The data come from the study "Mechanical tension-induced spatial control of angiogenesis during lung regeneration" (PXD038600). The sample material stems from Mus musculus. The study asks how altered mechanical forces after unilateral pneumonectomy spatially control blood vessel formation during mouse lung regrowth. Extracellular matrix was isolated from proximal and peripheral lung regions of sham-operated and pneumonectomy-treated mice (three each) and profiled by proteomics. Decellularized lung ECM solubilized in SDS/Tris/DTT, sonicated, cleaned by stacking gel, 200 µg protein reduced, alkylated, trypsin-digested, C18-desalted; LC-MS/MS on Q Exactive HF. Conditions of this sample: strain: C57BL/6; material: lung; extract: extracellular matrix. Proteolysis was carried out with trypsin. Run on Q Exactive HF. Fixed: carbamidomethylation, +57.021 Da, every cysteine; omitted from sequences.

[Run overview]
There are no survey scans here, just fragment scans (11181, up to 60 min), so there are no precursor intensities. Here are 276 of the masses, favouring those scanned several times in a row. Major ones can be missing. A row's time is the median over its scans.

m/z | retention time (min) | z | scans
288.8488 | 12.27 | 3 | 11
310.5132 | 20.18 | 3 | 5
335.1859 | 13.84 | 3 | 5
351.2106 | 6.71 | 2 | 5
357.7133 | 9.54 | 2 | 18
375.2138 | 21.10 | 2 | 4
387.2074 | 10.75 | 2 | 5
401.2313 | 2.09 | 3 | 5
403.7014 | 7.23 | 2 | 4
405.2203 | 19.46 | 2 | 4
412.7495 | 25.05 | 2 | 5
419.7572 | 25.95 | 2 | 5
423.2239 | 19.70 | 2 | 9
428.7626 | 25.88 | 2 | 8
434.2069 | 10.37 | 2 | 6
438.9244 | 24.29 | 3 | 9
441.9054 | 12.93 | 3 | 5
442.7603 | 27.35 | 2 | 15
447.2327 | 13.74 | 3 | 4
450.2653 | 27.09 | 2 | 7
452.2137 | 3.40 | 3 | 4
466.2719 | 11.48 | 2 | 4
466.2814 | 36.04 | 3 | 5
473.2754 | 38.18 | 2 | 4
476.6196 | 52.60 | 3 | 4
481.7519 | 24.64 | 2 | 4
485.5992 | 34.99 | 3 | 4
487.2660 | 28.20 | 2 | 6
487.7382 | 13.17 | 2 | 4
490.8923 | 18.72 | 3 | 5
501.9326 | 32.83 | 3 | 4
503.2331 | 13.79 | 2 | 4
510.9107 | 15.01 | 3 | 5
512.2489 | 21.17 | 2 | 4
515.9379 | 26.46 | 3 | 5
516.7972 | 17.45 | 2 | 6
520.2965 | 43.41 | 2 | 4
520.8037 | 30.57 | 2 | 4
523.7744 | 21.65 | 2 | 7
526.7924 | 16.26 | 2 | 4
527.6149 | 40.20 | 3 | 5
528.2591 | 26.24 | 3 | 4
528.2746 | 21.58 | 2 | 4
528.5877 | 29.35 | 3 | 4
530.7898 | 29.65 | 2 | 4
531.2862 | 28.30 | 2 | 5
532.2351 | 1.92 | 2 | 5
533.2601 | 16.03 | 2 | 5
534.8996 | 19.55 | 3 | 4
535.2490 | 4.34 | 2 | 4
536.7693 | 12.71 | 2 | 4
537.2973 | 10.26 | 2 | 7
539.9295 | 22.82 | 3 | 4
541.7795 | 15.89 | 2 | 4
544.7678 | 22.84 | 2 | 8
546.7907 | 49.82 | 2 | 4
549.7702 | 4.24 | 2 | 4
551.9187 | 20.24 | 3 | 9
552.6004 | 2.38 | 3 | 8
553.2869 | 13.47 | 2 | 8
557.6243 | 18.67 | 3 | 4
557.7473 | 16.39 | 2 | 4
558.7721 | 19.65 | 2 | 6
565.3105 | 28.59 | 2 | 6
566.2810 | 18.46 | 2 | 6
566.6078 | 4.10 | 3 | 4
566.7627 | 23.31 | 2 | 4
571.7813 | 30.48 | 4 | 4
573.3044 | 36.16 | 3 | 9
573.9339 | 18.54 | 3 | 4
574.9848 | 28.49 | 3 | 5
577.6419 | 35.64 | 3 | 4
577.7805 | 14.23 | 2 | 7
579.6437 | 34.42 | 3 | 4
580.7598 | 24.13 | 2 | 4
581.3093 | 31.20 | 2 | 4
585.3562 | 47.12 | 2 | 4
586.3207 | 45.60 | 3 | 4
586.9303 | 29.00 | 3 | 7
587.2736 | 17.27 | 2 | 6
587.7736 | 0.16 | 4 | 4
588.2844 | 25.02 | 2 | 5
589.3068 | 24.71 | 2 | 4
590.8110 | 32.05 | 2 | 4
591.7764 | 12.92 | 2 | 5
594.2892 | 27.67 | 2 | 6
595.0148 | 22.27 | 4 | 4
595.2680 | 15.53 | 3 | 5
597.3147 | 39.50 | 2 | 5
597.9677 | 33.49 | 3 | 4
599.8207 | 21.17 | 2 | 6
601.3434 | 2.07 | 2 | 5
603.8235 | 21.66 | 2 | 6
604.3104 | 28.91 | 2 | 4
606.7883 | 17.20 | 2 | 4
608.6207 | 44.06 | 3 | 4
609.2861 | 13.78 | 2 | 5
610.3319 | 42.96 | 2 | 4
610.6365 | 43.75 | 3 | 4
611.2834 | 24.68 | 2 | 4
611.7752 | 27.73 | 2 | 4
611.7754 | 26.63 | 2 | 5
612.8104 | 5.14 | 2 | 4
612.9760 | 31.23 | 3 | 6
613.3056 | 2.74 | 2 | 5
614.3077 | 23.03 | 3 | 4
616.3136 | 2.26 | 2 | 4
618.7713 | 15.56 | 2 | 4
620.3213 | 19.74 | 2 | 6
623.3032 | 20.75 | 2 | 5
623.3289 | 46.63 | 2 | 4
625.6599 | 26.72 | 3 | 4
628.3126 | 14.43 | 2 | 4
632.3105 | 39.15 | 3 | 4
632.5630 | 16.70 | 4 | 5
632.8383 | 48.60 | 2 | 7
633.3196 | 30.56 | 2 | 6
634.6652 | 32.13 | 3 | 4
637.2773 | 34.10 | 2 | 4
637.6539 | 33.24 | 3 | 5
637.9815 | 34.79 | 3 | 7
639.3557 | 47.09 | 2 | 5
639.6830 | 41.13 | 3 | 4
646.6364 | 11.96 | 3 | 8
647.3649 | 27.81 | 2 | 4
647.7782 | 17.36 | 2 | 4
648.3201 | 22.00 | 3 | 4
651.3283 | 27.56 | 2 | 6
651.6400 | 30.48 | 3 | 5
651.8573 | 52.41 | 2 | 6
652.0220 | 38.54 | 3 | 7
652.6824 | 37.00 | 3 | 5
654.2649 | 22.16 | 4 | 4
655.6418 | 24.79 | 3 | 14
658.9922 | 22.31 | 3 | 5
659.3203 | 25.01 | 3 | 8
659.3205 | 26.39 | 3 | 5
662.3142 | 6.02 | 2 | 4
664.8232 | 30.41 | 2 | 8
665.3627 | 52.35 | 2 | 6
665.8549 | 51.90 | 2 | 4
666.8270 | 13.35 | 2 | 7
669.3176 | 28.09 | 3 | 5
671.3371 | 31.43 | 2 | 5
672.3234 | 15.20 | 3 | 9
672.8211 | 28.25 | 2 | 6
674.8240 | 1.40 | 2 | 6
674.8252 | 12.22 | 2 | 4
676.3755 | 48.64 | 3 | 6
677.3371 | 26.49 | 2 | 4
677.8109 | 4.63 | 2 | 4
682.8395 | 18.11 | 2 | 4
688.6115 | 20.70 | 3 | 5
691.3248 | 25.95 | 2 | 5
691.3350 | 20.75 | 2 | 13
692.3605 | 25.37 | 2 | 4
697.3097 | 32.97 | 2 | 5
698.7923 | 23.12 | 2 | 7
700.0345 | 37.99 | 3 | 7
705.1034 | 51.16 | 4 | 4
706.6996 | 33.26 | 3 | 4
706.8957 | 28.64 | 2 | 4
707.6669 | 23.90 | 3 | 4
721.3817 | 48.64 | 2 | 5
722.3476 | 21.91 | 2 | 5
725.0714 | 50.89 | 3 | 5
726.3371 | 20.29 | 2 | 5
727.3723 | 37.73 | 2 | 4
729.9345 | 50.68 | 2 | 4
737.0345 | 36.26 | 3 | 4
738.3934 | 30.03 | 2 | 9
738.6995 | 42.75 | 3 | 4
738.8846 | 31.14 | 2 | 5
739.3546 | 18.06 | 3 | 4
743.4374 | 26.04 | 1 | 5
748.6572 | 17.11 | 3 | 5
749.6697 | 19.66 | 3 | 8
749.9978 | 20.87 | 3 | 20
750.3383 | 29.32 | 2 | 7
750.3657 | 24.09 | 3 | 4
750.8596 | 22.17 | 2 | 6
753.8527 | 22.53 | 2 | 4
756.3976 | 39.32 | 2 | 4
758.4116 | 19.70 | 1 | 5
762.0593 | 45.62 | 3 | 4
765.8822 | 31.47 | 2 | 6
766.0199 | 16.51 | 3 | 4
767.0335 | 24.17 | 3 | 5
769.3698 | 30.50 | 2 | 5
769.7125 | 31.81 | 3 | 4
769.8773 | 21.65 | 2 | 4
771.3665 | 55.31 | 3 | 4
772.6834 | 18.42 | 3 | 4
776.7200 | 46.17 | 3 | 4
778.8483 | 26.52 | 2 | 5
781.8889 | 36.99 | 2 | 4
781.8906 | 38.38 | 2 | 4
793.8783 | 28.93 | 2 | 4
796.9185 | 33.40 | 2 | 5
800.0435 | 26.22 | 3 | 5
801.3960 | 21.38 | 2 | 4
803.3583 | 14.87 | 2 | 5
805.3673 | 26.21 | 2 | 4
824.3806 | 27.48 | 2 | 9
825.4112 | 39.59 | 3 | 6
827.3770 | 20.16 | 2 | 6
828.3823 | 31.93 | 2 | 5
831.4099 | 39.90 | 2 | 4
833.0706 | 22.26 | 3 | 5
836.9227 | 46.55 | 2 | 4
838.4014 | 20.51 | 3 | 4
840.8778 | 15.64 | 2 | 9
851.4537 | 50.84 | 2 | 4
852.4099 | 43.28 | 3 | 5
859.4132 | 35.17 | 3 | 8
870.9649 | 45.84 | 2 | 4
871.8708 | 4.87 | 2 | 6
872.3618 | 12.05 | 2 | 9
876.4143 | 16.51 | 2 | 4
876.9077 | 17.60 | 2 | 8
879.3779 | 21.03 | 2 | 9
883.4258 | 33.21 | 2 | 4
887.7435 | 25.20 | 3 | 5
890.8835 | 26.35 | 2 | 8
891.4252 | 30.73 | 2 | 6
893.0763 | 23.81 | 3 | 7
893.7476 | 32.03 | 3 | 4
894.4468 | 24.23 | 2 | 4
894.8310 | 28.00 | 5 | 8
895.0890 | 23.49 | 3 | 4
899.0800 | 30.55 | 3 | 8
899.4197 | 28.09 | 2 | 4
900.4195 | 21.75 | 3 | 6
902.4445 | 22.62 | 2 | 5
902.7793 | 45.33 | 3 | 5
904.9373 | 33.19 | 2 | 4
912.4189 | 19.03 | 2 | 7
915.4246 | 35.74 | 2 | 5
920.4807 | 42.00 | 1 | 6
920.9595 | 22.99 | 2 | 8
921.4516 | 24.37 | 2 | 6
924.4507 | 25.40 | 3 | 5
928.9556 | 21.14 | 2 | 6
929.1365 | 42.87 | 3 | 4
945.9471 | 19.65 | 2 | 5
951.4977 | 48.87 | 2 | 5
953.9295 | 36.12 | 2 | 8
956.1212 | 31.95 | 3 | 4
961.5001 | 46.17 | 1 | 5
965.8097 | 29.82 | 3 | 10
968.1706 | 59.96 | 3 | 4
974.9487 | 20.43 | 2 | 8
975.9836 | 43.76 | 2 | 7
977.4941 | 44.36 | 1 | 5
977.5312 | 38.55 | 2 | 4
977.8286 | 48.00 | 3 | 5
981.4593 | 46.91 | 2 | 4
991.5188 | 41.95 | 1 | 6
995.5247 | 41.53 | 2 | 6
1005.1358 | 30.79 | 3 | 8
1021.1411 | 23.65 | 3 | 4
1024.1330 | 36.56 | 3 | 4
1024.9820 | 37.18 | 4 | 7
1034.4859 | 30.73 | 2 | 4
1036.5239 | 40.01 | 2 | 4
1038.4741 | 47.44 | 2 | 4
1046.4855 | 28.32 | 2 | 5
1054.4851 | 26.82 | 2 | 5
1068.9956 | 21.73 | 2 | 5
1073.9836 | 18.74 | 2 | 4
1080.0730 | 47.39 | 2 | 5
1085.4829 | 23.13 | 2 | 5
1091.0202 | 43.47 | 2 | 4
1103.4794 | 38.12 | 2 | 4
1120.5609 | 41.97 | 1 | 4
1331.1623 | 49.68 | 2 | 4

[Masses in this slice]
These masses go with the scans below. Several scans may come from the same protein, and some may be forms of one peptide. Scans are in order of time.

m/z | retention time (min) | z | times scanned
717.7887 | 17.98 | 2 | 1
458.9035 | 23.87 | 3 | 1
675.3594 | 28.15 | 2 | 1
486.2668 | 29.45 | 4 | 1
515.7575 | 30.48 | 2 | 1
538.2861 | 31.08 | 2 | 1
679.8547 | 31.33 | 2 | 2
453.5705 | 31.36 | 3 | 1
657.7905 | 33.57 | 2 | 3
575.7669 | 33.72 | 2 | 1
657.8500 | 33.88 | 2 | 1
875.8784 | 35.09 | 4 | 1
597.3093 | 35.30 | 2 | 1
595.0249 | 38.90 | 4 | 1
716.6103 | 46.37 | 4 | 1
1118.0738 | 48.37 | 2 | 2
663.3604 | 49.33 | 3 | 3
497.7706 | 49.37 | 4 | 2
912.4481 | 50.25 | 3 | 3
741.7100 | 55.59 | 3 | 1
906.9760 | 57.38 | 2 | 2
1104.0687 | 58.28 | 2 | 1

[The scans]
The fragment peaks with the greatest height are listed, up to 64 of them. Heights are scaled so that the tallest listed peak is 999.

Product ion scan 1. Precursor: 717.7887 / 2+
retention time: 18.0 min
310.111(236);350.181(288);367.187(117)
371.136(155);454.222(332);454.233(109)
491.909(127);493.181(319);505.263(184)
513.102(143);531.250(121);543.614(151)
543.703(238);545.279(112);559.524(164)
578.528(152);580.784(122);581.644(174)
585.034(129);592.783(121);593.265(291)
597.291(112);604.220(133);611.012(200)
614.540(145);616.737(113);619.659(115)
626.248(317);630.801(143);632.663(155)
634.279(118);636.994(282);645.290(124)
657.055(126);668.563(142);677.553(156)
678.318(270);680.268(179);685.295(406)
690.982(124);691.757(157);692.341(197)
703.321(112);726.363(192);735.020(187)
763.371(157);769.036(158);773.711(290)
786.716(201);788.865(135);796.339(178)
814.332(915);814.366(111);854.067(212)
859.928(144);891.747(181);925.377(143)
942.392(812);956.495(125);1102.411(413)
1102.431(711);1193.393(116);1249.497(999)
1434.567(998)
Fragment annotation: 454.233: y4 | 493.181: b4 | 604.220: b5-NH3 | 616.737: y10-NH3++ | 680.268: y11-H2O++ | 685.295: y6 | 796.339: y7-H2O | 814.332: y7 | 925.377: y8-NH3 | 942.392: y8 | 1102.431: y9 | 1249.497: y10 | 1434.567: prec
Top candidate: GQFCQECASGYK (99%)
Protein: Laminin subunit gamma-2 (Lamc2, Q61092)

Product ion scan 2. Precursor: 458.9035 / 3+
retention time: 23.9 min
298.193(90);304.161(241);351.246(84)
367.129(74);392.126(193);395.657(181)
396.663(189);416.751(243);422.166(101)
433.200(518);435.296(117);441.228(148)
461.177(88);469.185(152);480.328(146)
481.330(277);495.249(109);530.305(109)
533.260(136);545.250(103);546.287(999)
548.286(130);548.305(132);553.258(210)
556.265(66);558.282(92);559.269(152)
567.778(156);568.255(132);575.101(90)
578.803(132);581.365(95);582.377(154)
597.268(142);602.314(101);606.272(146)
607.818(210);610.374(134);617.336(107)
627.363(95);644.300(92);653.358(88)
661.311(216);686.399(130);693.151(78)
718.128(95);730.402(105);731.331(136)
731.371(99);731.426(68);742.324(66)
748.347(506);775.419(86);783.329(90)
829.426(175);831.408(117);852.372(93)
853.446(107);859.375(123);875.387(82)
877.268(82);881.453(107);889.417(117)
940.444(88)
Fragment annotation: 304.161: y2 | 433.200: y3 | 480.328: b4 | 546.287: y4 | 553.258: y9++ | 627.363: b5 | 661.311: y5 | 748.347: y6 | 829.426: b7
Top candidate: LRPLM[Oxidation]SDLEER (99%)
Protein: Laminin subunit gamma-2 (Lamc2, Q61092)

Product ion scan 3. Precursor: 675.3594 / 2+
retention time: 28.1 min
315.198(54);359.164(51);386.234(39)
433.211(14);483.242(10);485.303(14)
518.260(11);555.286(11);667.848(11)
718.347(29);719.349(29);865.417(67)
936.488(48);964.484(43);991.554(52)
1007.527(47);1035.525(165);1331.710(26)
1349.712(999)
Fragment annotation: 315.198: y3 | 359.164: b3 | 386.234: y4 | 433.211: b7++ | 485.303: y5 | 518.260: b9++ | 555.286: b5 | 718.347: b6 | 865.417: b7 | 936.488: a8 | 964.484: b8 | 991.554: y9 | 1007.527: a9 | 1035.525: b9 | 1349.712: prec
Top candidate: RSDPVYFVAPAK (99%)
Protein: Laminin subunit gamma-2 (Lamc2, Q61092)

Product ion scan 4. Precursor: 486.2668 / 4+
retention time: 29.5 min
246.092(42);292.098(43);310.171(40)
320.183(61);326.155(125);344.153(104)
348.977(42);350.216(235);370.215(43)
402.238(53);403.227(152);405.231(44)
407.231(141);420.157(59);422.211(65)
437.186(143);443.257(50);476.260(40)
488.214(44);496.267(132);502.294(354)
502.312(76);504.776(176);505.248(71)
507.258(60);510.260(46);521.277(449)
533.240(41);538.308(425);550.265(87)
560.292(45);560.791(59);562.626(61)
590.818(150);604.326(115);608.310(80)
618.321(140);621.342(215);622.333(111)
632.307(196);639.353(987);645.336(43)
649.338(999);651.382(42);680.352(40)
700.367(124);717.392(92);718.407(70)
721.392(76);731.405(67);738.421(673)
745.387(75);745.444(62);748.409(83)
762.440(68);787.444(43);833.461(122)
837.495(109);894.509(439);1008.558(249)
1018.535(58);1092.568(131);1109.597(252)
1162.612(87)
Fragment annotation: 320.183: y5++ | 344.153: int ATNG | 350.216: b3 | 403.227: y3 | 407.231: b4 | 422.211: int IHGN | 437.186: int HGNQ | 496.267: y9-NH3++ | 502.294: y4 | 504.776: y9++ | 521.277: b5 | 590.818: y11++ | 621.342: y5-H2O | 622.333: y5-NH3 | 632.307: b6-NH3 | 639.353: y5 | 649.338: b6 | 721.392: y6-NH3 | 738.421: y6 | 745.387: b7-NH3 | 833.461: b8 | 837.495: y7 | 894.509: y8 | 1008.558: y9 | 1092.568: y10-NH3 | 1109.597: y10 | 1162.612: y11-H2O
Top candidate: VIHGNQIATNGVVHVIDR (99%)
Protein: Periostin (Postn, Q62009)

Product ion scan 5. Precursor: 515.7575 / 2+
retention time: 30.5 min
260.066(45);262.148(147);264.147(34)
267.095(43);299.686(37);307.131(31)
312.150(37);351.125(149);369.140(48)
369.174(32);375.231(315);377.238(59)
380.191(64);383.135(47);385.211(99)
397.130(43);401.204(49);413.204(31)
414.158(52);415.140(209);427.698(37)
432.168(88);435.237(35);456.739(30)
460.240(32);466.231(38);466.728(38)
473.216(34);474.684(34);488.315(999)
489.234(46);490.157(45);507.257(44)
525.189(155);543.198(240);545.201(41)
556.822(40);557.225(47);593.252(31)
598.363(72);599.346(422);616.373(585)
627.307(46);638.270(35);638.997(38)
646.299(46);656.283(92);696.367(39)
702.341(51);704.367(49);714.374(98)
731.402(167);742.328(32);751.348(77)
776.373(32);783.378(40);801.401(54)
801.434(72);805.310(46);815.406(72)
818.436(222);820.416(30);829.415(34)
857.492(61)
Fragment annotation: 262.148: y2 | 299.686: y5-H2O++ | 375.231: y3 | 397.130: b4-H2O | 401.204: y7-NH3++ | 415.140: b4 | 432.168: int TSDQ | 460.240: y8++ | 488.315: y4 | 525.189: b5-H2O | 543.198: b5 | 598.363: y5-H2O | 599.346: y5-NH3 | 616.373: y5 | 638.270: b6-H2O | 656.283: b6 | 714.374: y6-NH3 | 731.402: y6 | 751.348: b7-H2O | 801.401: y7-NH3 | 818.436: y7
Top candidate: [Gln->pyro-Glu]-QTSDQLLSR (99%)
Protein: Laminin subunit gamma-2 (Lamc2, Q61092)

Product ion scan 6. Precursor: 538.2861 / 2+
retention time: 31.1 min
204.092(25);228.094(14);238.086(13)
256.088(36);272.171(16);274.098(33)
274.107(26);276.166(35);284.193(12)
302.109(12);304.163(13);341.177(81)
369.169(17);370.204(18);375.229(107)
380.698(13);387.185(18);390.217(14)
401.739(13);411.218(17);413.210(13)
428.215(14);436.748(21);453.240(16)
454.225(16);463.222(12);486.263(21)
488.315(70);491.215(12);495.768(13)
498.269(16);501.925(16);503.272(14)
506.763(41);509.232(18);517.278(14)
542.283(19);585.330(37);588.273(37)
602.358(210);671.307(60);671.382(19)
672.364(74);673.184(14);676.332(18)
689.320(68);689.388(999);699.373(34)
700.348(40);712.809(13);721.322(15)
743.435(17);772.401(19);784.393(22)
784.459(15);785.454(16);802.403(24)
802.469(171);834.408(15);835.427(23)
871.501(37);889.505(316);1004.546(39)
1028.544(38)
Fragment annotation: 256.088: b3-H2O | 274.107: b3 | 276.166: y2 | 369.169: b4-H2O | 375.229: y3 | 387.185: b4 | 401.739: y7++ | 436.748: y8-NH3++ | 488.315: y4 | 585.330: y5-NH3 | 602.358: y5 | 671.382: y6-H2O | 672.364: y6-NH3 | 689.388: y6 | 784.459: y7-H2O | 785.454: y7-NH3 | 802.469: y7 | 871.501: y8-H2O | 889.505: y8 | 1004.546: y9
Top candidate: ADSLSNLVTR (99%)
Protein: Laminin subunit gamma-2 (Lamc2, Q61092)

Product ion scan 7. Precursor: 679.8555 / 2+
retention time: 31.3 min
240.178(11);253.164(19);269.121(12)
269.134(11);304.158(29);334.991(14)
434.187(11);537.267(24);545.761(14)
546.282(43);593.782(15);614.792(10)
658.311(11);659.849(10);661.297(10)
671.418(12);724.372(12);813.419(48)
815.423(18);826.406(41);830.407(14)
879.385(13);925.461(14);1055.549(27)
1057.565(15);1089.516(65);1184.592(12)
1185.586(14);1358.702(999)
Compared with scan 2, the neutral mass is about 15.99 Da lighter. Shared peaks include scan 2's y2 and y4. Shifted by that mass: that scan's b7 to 813.419.
Fragment annotation: 253.164: b2-NH3 | 304.158: y2 | 546.282: y4 | 614.792: y10-NH3++ | 813.419: b7 | 879.385: y7 | 1055.549: b9 | 1089.516: y9 | 1184.592: b10 | 1185.586: b10 isotope | 1358.702: prec
Top candidate: LRPLMSDLEER (99%)
Protein: Laminin subunit gamma-2 (Lamc2, Q61092)

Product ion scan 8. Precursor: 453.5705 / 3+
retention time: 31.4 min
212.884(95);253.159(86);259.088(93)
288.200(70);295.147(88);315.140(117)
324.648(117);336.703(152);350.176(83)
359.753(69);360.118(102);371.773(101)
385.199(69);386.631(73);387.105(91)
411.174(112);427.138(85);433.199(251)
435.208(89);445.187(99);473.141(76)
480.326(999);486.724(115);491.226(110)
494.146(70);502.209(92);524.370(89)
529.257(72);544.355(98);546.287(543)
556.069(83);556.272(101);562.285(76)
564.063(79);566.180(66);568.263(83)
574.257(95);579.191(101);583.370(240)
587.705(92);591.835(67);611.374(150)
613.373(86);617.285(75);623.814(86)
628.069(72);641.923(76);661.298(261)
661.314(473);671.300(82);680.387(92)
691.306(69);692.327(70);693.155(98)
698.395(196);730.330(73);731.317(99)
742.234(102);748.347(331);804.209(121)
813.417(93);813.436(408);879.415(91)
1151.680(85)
Against scan 2, this peptide measures about 16.00 Da lighter. The peaks in common include scan 2's b4, y3, y4, y5 and y6. Moved by the same mass: that scan's b5 to 611.374, b7 to 813.436.
Fragment annotation: 433.199: y3 | 480.326: b4 | 529.257: y4-NH3 | 546.287: y4 | 583.370: a5 | 611.374: b5 | 661.314: y5 | 680.387: b6-H2O | 698.395: b6 | 730.330: y6-H2O | 731.317: y6-NH3 | 748.347: y6 | 813.436: b7
Top candidate: LRPLMSDLEER (99%)
Protein: Laminin subunit gamma-2 (Lamc2, Q61092)

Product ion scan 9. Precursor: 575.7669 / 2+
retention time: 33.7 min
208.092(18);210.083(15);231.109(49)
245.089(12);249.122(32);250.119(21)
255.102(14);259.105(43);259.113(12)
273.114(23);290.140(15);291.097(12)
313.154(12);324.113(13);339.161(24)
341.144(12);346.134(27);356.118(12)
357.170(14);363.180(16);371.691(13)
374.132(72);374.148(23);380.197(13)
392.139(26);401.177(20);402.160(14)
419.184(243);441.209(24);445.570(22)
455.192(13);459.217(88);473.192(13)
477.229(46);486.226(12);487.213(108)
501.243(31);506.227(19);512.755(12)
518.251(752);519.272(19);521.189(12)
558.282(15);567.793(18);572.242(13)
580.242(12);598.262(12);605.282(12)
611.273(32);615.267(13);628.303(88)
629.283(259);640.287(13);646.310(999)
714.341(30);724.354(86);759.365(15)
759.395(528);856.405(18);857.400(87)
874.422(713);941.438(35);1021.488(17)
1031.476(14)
Fragment annotation: 249.122: a2 | 259.105: b2-H2O | 273.114: y2-NH3 | 290.140: y2 | 371.691: y6-NH3++ | 374.132: b3-H2O | 380.197: y6++ | 392.139: b3 | 401.177: y3-H2O | 402.160: y3-NH3 | 419.184: y3 | 487.213: b4-H2O | 518.251: y4 | 615.267: b5-H2O | 628.303: y5-H2O | 629.283: y5-NH3 | 646.310: y5 | 714.341: b6-H2O | 759.395: y6 | 856.405: y7-H2O | 857.400: y7-NH3 | 874.422: y7 | 1021.488: y8
Top candidate: EFDLQVEDR (99%)
Protein: Laminin subunit gamma-2 (Lamc2, Q61092)

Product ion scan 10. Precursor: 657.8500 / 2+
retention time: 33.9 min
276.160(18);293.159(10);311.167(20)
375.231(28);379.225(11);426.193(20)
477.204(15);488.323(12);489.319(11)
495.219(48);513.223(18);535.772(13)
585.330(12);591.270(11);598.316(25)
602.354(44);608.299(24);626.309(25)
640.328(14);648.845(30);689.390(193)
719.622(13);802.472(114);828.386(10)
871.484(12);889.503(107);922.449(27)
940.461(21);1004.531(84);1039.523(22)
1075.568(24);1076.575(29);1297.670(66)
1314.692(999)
Compared with scan 6, the neutral mass is about 239.13 Da heavier. Shared peaks include that scan's y2, y3, y4, y5, y6, y7, y8 and y9. Shifted by that mass: that scan's b3 to 513.223 (b5 here), b4 to 626.309 (b6 here).
Fragment annotation: 276.160: y2 | 293.159: b3-H2O | 311.167: b3 | 375.231: y3 | 426.193: b4 | 488.323: y4 | 495.219: b5-H2O | 513.223: b5 | 585.330: y5-NH3 | 598.316: a6 | 602.354: y5 | 608.299: b6-H2O | 626.309: b6 | 648.845: prec-H2O++ | 689.390: y6 | 802.472: y7 | 871.484: y8-H2O | 889.503: y8 | 922.449: b9-H2O | 940.461: b9 | 1004.531: y9 | 1039.523: b10 | 1075.568: y10 | 1076.575: y10 isotope | 1314.692: prec
Top candidate: [Gln->pyro-Glu]-QKADSLSNLVTR (99%)
Protein: Laminin subunit gamma-2 (Lamc2, Q61092)

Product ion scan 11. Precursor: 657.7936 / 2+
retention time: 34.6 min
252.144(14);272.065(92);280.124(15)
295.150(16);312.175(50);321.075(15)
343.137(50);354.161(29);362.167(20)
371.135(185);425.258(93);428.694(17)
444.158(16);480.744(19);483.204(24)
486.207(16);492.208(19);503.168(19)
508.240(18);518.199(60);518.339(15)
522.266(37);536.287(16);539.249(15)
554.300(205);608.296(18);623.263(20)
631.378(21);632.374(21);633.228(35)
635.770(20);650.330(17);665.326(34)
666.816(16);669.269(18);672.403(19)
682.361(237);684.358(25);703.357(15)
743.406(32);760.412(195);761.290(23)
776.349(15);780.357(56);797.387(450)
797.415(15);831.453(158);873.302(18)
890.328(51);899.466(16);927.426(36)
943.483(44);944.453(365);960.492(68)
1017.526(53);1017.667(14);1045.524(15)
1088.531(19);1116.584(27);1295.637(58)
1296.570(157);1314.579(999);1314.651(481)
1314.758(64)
Fragment annotation: 272.065: b2 | 295.150: y2-NH3 | 312.175: y2 | 343.137: a3 | 362.167: int VFD | 371.135: b3 | 425.258: y3 | 518.199: b4 | 522.266: y8++ | 536.287: y4-H2O | 554.300: y4 | 633.228: b5 | 665.326: y5-NH3 | 682.361: y5 | 761.290: b6 | 780.357: y6-NH3 | 797.387: y6 | 873.302: b7-NH3 | 890.328: b7 | 927.426: y7-NH3 | 944.453: y7 | 1314.579: prec
Top candidate: [Gln->pyro-Glu]-QCVFDQELHR (99%)
Protein: Laminin subunit gamma-2 (Lamc2, Q61092)

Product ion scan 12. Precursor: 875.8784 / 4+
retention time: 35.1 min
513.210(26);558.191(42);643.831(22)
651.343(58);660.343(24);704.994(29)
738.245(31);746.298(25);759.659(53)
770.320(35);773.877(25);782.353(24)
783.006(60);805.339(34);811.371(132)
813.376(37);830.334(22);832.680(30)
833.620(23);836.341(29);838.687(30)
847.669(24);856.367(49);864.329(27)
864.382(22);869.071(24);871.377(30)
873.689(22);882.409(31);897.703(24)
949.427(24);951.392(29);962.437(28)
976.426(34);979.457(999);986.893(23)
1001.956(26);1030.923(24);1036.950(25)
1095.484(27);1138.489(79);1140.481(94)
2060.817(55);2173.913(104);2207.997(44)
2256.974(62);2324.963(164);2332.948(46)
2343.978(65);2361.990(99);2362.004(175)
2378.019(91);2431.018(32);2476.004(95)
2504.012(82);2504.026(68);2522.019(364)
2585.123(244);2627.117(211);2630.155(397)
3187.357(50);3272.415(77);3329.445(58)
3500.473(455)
Fragment annotation: 558.191: b6-H2O | 651.343: y5 | 811.371: y6 | 864.329: b8 | 871.377: prec-H2O++++ | 873.689: b25+++ | 882.409: y7 | 962.437: y8-NH3 | 979.457: y8 | 986.893: b19-NH3++ | 1030.923: b20++ | 2060.817: b20 | 2173.913: b21 | 2343.978: b23-H2O | 2362.004: b23 | 2504.026: b24-H2O | 2522.019: b24 | 3500.473: prec
Top candidate: GDGSCVCKPGFGGLNCDHAALTSCPACYNQVK (90%)
Protein: Laminin subunit gamma-2 (Lamc2, Q61092)

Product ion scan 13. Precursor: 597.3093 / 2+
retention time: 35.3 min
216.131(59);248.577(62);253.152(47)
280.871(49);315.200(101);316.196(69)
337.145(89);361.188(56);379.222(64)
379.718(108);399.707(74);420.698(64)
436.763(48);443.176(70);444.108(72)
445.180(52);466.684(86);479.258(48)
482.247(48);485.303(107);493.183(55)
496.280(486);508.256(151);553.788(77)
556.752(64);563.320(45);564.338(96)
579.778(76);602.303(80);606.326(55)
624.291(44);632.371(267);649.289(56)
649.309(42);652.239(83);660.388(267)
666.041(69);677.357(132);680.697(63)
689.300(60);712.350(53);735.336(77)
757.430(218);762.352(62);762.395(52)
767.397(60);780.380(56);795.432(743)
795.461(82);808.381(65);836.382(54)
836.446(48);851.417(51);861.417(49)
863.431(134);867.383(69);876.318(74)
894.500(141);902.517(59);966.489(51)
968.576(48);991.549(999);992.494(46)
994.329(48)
Compared with scan 3, the neutral mass is about 156.10 Da lighter. Shared peaks include scan 3's y3, y5 and y9. Shifted by that mass: that scan's b8 to 808.381 (b7 here).
Fragment annotation: 315.200: y3 | 485.303: y5 | 496.280: y9++ | 553.788: y10++ | 606.326: int PVYFV | 632.371: y6 | 677.357: int PVYFVA | 780.380: a7 | 795.432: y7 | 808.381: b7 | 894.500: y8 | 991.549: y9
Top candidate: SDPVYFVAPAK (99%)
Protein: Laminin subunit gamma-2 (Lamc2, Q61092)

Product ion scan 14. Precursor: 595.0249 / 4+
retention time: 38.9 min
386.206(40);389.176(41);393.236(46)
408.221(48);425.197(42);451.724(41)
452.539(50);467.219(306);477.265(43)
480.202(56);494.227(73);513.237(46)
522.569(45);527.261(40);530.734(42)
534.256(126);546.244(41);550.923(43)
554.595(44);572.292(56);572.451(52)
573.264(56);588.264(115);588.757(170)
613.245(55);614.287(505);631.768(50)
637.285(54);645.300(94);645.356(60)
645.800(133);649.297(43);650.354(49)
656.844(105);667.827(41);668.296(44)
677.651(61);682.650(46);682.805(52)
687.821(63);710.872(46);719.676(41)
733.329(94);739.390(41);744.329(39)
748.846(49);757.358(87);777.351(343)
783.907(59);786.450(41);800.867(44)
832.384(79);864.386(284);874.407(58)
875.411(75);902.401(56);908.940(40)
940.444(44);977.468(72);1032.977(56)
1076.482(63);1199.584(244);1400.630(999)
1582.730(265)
Fragment annotation: 389.176: y5++ | 467.219: y3 | 494.227: b4 | 534.256: b14+++ | 573.264: b5-H2O | 588.264: b10++ | 614.287: y4 | 645.300: y10++ | 645.800: y10++ isotope | 748.846: b13-NH3++ | 757.358: b13++ | 777.351: y5 | 800.867: b14++ | 864.386: y6 | 874.407: a8 | 902.401: b8 | 977.468: y7 | 1400.630: b12 | 1582.730: b14-H2O
Top candidate: LNEHPSSHWSPQLSYFEYR (99%)
Protein: Laminin subunit gamma-2 (Lamc2, Q61092)

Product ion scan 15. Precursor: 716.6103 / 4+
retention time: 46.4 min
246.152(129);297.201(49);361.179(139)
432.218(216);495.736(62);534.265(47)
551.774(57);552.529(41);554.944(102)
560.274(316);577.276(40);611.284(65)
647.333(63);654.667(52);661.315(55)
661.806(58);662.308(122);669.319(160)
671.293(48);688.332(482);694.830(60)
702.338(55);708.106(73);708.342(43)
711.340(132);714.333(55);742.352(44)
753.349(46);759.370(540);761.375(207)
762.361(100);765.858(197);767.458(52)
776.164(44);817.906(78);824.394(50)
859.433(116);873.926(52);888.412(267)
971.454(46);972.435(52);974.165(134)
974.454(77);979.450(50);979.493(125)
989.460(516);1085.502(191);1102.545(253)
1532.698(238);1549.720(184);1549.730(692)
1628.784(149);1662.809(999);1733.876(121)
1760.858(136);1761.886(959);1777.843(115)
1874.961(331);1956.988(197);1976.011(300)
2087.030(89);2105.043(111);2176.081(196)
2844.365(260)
Fragment annotation: 246.152: y2 | 361.179: y3 | 432.218: y4 | 551.774: y10++ | 554.944: b14+++ | 560.274: y5 | 611.284: b10++ | 647.333: b5 | 661.806: b11++ | 688.332: y6 | 702.338: b12-H2O++ | 711.340: b12++ | 759.370: y7 | 762.361: b6 | 888.412: y8 | 971.454: y9-H2O | 972.435: y9-NH3 | 979.493: b17-H2O++ | 989.460: y9 | 1102.545: y10 | 1532.698: b13-NH3 | 1549.730: b13 | 1662.809: b14 | 1733.876: a15 | 1761.886: b15 | 1874.961: b16 | 1976.011: b17 | 2087.030: b18-H2O | 2105.043: b18 | 2176.081: b19
Top candidate: KELEFDTDKDTVQLVITEAQQADAR (99%)
Protein: Laminin subunit gamma-2 (Lamc2, Q61092)

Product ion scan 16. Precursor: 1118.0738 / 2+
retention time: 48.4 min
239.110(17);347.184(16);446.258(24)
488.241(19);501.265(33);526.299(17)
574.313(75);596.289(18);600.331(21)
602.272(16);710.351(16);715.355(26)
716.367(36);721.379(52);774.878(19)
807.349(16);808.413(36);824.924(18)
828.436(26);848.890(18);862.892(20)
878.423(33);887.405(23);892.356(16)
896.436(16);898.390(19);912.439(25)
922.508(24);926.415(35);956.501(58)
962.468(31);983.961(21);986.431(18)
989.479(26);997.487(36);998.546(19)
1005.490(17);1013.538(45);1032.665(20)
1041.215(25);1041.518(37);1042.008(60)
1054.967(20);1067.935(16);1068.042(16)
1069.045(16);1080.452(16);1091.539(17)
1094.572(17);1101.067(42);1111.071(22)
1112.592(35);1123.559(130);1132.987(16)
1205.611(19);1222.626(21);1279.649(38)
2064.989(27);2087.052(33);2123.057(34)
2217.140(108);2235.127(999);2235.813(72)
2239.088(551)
Fragment annotation: 347.184: y3 | 446.258: y4 | 574.313: y5 | 715.355: b7 | 721.379: y6 | 808.413: y7 | 824.924: y15++ | 828.436: b8 | 956.501: b9 | 1013.538: b10 | 1094.572: b11-H2O | 1112.592: b11 | 1123.559: y10 | 1205.611: y11-NH3 | 1222.626: y11 | 1279.649: y12 | 2235.127: prec
Top candidate: LLDSASQLQGVSDLSFQVEAK (99%)
Protein: Laminin subunit gamma-2 (Lamc2, Q61092)

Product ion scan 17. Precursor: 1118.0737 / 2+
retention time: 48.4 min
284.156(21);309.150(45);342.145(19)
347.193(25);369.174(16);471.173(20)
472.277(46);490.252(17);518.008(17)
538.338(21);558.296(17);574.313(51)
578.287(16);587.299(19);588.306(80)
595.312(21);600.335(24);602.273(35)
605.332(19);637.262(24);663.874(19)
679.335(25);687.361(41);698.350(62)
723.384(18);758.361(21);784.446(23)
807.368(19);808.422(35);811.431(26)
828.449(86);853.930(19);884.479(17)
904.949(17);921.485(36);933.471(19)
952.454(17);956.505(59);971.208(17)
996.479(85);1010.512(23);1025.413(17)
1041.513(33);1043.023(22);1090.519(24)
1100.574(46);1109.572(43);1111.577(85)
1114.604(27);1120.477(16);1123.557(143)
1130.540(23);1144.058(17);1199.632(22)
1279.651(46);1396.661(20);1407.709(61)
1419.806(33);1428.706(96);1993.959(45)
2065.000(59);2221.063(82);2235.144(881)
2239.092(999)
Same precursor as scan 16 and at about the same time. The peaks in common include that scan's b8, b9, y3, y5, y7, y10 and y12.
Fragment annotation: 347.193: y3 | 574.313: y5 | 587.299: b6 | 808.422: y7 | 811.431: b8-NH3 | 828.449: b8 | 956.505: b9 | 996.479: y19-NH3++ | 1109.572: prec-NH3++ | 1123.557: y10 | 1199.632: b12 | 1279.651: y12 | 1407.709: y13 | 2235.144: prec
Top candidate: LLDSASQLQGVSDLSFQVEAK (90%)
Protein: Laminin subunit gamma-2 (Lamc2, Q61092)

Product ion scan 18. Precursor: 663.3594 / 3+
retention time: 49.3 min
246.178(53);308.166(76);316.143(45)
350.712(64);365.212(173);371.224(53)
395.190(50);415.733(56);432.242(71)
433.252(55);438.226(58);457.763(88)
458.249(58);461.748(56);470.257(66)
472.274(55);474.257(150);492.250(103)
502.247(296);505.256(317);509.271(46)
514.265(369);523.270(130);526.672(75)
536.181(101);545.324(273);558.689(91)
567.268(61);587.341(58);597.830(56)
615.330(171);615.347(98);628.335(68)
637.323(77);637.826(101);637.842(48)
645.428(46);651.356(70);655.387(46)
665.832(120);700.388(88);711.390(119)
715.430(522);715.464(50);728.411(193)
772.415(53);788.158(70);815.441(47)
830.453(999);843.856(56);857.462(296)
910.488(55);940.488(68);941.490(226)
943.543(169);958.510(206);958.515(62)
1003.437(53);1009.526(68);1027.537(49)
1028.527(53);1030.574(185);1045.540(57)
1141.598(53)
Fragment annotation: 246.178: y2 | 308.166: b5++ | 415.733: y8++ | 432.242: y4 | 472.274: y9++ | 502.247: b4 | 514.265: b9-H2O++ | 523.270: b9++ | 545.324: y5 | 615.330: b5 | 637.323: b11++ | 637.826: b11++ isotope | 665.832: b12++ | 711.390: b6-NH3 | 715.430: y7 | 728.411: b6 | 830.453: y8 | 857.462: b7 | 940.488: b8-H2O | 941.490: b8-NH3 | 943.543: y9 | 958.510: b8 | 1027.537: b9-H2O | 1028.527: b9-NH3 | 1030.574: y10 | 1045.540: b9 | 1141.598: b10-NH3
Top candidate: NHLHLLETSIDGILADVK (99%)
Protein: Laminin subunit gamma-2 (Lamc2, Q61092)

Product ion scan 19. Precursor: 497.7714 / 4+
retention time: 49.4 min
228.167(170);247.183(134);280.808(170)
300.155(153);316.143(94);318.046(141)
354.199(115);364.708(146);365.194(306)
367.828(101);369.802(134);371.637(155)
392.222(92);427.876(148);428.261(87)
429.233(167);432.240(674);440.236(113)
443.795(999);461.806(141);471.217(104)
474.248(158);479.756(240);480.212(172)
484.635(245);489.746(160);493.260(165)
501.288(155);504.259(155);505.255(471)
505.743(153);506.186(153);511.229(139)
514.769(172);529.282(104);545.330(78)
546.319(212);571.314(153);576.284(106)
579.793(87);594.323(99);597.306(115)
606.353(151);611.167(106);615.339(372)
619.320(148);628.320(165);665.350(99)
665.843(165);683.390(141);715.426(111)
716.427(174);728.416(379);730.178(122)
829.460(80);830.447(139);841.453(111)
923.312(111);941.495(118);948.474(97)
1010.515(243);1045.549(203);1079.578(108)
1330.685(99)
The same neutral mass as scan 18, at another charge and at about the same time. Shared peaks include that scan's b5, b6, b9, b12++, y4, y5, y7 and y8.
Fragment annotation: 228.167: y2-H2O | 300.155: int LAD | 364.708: b6++ | 365.194: b3 | 429.233: b7++ | 432.240: y4 | 479.756: b8++ | 501.288: int HLHL | 514.769: b9-NH3++ | 545.330: y5 | 571.314: b10-NH3++ | 615.339: b5 | 628.320: b11-H2O++ | 665.843: b12++ | 715.426: y7 | 728.416: b6 | 830.447: y8 | 941.495: b8-NH3 | 1045.549: b9 | 1330.685: b12
Top candidate: NHLHLLETSIDGILADVK (99%)
Protein: Laminin subunit gamma-2 (Lamc2, Q61092)

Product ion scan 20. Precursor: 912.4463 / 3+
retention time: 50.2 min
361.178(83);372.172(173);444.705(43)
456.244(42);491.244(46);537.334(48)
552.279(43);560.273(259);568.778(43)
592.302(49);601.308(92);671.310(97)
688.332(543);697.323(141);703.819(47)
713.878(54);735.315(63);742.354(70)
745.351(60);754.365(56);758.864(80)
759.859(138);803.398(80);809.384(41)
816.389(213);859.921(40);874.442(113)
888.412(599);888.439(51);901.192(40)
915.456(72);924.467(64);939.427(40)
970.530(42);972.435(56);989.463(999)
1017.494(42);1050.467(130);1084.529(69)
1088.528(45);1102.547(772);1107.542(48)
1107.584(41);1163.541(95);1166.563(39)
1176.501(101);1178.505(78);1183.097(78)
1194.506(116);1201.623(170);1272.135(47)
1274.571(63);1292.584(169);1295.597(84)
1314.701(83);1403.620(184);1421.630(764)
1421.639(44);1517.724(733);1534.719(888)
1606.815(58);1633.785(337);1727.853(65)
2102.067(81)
Relative to scan 15, the neutral mass is about 128.10 Da lighter. Shared peaks include that scan's y3, y5, y6, y8, y9 and y10. Shifted by that mass: that scan's b13 to 1421.639 (b12 here), b14 to 1534.719 (b13 here), b15 to 1633.785 (b14 here).
Fragment annotation: 361.178: y3 | 372.172: b3 | 444.705: y8++ | 560.273: y5 | 592.302: y11-H2O++ | 601.308: y11++ | 671.310: y6-NH3 | 688.332: y6 | 735.315: b6 | 742.354: y7-NH3 | 758.864: b13-H2O++ | 888.412: y8 | 915.456: b16-H2O++ | 924.467: b16++ | 972.435: y9-NH3 | 989.463: y9 | 1084.529: y10-H2O | 1088.528: b19++ | 1102.547: y10 | 1176.501: b10-H2O | 1194.506: b10 | 1201.623: y11 | 1314.701: y12 | 1403.620: b12-H2O | 1421.639: b12 | 1517.724: b13-NH3 | 1534.719: b13 | 1633.785: b14 | 2102.067: y19
Top candidate: ELEFDTDKDTVQLVITEAQQADAR (99%)
Protein: Laminin subunit gamma-2 (Lamc2, Q61092)

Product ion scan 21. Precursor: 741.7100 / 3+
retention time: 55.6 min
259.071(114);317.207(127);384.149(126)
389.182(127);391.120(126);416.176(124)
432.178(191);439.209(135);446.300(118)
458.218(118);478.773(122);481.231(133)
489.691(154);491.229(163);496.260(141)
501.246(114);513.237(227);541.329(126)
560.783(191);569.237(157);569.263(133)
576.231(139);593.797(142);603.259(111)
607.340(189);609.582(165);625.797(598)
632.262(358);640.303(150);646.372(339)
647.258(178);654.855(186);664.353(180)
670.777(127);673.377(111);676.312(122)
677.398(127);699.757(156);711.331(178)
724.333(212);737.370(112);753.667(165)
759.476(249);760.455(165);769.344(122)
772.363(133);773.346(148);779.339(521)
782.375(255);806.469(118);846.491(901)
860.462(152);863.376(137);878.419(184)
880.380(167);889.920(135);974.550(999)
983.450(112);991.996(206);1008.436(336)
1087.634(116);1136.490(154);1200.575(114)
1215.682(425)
Fragment annotation: 389.182: b3 | 446.300: y4 | 458.218: int QSLE | 478.773: y9-H2O++ | 632.262: b5 | 646.372: y6 | 759.476: y7 | 779.339: b6 | 846.491: y8 | 860.462: y15++ | 863.376: b7-NH3 | 880.380: b7 | 974.550: y9 | 1008.436: b8 | 1087.634: y10 | 1136.490: b9 | 1215.682: y11
Top candidate: IQM[Oxidation]DQFTQQLQSLEALVSK (99%)
Protein: Laminin subunit gamma-2 (Lamc2, Q61092)

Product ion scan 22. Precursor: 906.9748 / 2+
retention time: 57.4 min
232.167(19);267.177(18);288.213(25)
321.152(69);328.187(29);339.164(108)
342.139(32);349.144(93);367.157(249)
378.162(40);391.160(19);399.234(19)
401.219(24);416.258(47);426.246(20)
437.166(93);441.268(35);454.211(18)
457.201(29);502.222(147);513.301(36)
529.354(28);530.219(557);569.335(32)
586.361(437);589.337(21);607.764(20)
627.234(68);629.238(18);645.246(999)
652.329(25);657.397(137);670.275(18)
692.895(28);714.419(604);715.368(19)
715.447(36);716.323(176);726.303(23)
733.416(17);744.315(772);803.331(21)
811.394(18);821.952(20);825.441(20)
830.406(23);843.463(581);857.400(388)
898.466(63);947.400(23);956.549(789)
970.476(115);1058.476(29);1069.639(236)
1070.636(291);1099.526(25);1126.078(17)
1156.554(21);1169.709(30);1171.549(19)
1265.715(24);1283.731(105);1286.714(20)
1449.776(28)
Fragment annotation: 328.187: int DVI | 339.164: a4 | 349.144: b4-H2O | 367.157: b4 | 378.162: int YDV | 399.234: y3-NH3 | 416.258: y3 | 437.166: int SAYD | 441.268: int DVIL | 529.354: y4 | 530.219: b5 | 569.335: y5-NH3 | 586.361: y5 | 627.234: b6-H2O | 645.246: b6 | 657.397: y6 | 714.419: y7 | 716.323: a7 | 726.303: b7-H2O | 744.315: b7 | 825.441: y8-H2O | 843.463: y8 | 857.400: b8 | 898.466: prec-NH3++ | 956.549: y9 | 970.476: b9 | 1069.639: y10 | 1070.636: y10 isotope | 1099.526: b10 | 1156.554: b11 | 1265.715: y12-H2O | 1283.731: y12
Top candidate: [Gln->pyro-Glu]-QPSAYDVILEGAGLQIR (99%)
Protein: Laminin subunit gamma-2 (Lamc2, Q61092)

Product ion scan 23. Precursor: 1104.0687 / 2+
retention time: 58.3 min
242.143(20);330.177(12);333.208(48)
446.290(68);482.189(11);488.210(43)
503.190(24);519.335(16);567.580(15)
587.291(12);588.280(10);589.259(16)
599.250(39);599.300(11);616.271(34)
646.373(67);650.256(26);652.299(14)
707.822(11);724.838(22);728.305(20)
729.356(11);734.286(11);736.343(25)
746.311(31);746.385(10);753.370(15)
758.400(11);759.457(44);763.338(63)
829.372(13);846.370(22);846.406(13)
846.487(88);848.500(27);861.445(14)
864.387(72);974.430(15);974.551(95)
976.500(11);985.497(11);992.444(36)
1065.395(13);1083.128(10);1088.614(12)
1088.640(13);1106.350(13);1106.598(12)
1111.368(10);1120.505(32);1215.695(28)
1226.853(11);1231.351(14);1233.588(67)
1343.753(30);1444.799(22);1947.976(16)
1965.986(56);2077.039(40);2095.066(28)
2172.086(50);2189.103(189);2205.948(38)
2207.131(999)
Relative to scan 21, this peptide measures about 15.99 Da lighter. The peaks in common include that scan's y4, y6, y8, y9 and y11. Moved by the same mass: that scan's b5 to 616.271, b6 to 763.338, b7 to 864.387, b8 to 992.444, b9 to 1120.505.
Fragment annotation: 333.208: y3 | 446.290: y4 | 488.210: b4 | 503.190: int QMDQ | 588.280: a5 | 599.250: b5-NH3 | 616.271: b5 | 646.373: y6 | 746.311: b6-NH3 | 759.457: y7 | 763.338: b6 | 846.370: b7-H2O | 846.487: y8 | 864.387: b7 | 974.430: b8-H2O | 974.551: y9 | 992.444: b8 | 1120.505: b9 | 1215.695: y11 | 1233.588: b10 | 1343.753: y12 | 1444.799: y13 | 1947.976: y17-H2O | 1965.986: y17 | 2077.039: y18-NH3 | 2207.131: prec
Top candidate: IQMDQFTQQLQSLEALVSK (99%)
Protein: Laminin subunit gamma-2 (Lamc2, Q61092)

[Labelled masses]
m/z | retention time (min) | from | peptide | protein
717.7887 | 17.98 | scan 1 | GQFCQECASGYK | Lamc2
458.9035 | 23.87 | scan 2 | LRPLM[Oxidation]SDLEER | Lamc2
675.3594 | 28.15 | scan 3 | RSDPVYFVAPAK | Lamc2
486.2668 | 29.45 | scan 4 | VIHGNQIATNGVVHVIDR | Postn
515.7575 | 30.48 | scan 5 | [Gln->pyro-Glu]-QTSDQLLSR | Lamc2
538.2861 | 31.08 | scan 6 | ADSLSNLVTR | Lamc2
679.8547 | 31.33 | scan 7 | LRPLMSDLEER | Lamc2
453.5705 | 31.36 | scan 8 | LRPLMSDLEER | Lamc2
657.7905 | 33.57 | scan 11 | [Gln->pyro-Glu]-QCVFDQELHR | Lamc2
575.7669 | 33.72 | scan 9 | EFDLQVEDR | Lamc2
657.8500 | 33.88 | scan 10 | [Gln->pyro-Glu]-QKADSLSNLVTR | Lamc2
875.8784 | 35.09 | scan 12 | GDGSCVCKPGFGGLNCDHAALTSCPACYNQVK | Lamc2
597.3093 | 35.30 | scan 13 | SDPVYFVAPAK | Lamc2
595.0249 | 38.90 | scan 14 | LNEHPSSHWSPQLSYFEYR | Lamc2
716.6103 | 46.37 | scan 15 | KELEFDTDKDTVQLVITEAQQADAR | Lamc2
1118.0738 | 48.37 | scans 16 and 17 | LLDSASQLQGVSDLSFQVEAK | Lamc2
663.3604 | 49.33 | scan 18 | NHLHLLETSIDGILADVK | Lamc2
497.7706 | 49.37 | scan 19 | NHLHLLETSIDGILADVK | Lamc2
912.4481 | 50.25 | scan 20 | ELEFDTDKDTVQLVITEAQQADAR | Lamc2
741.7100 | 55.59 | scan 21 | IQM[Oxidation]DQFTQQLQSLEALVSK | Lamc2
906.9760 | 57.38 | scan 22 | [Gln->pyro-Glu]-QPSAYDVILEGAGLQIR | Lamc2
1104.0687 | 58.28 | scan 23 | IQMDQFTQQLQSLEALVSK | Lamc2

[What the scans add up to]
- Scans 1, 2, 3, 5, 6, 7, 8, 9, 10, 11, 12, 13, 14, 15, 16, 17, 18, 19, 20, 21, 22 and 23: 17 peptides of Laminin subunit gamma-2 (Lamc2, Q61092). These scans cover residues 36-45, 245-256, 281-297, 319-337, 390-401, 587-637, 851-871, 875-886, 917-925, 956-964, 1061-1085, 1136-1146 and 1152-1169 of its 1191 residues.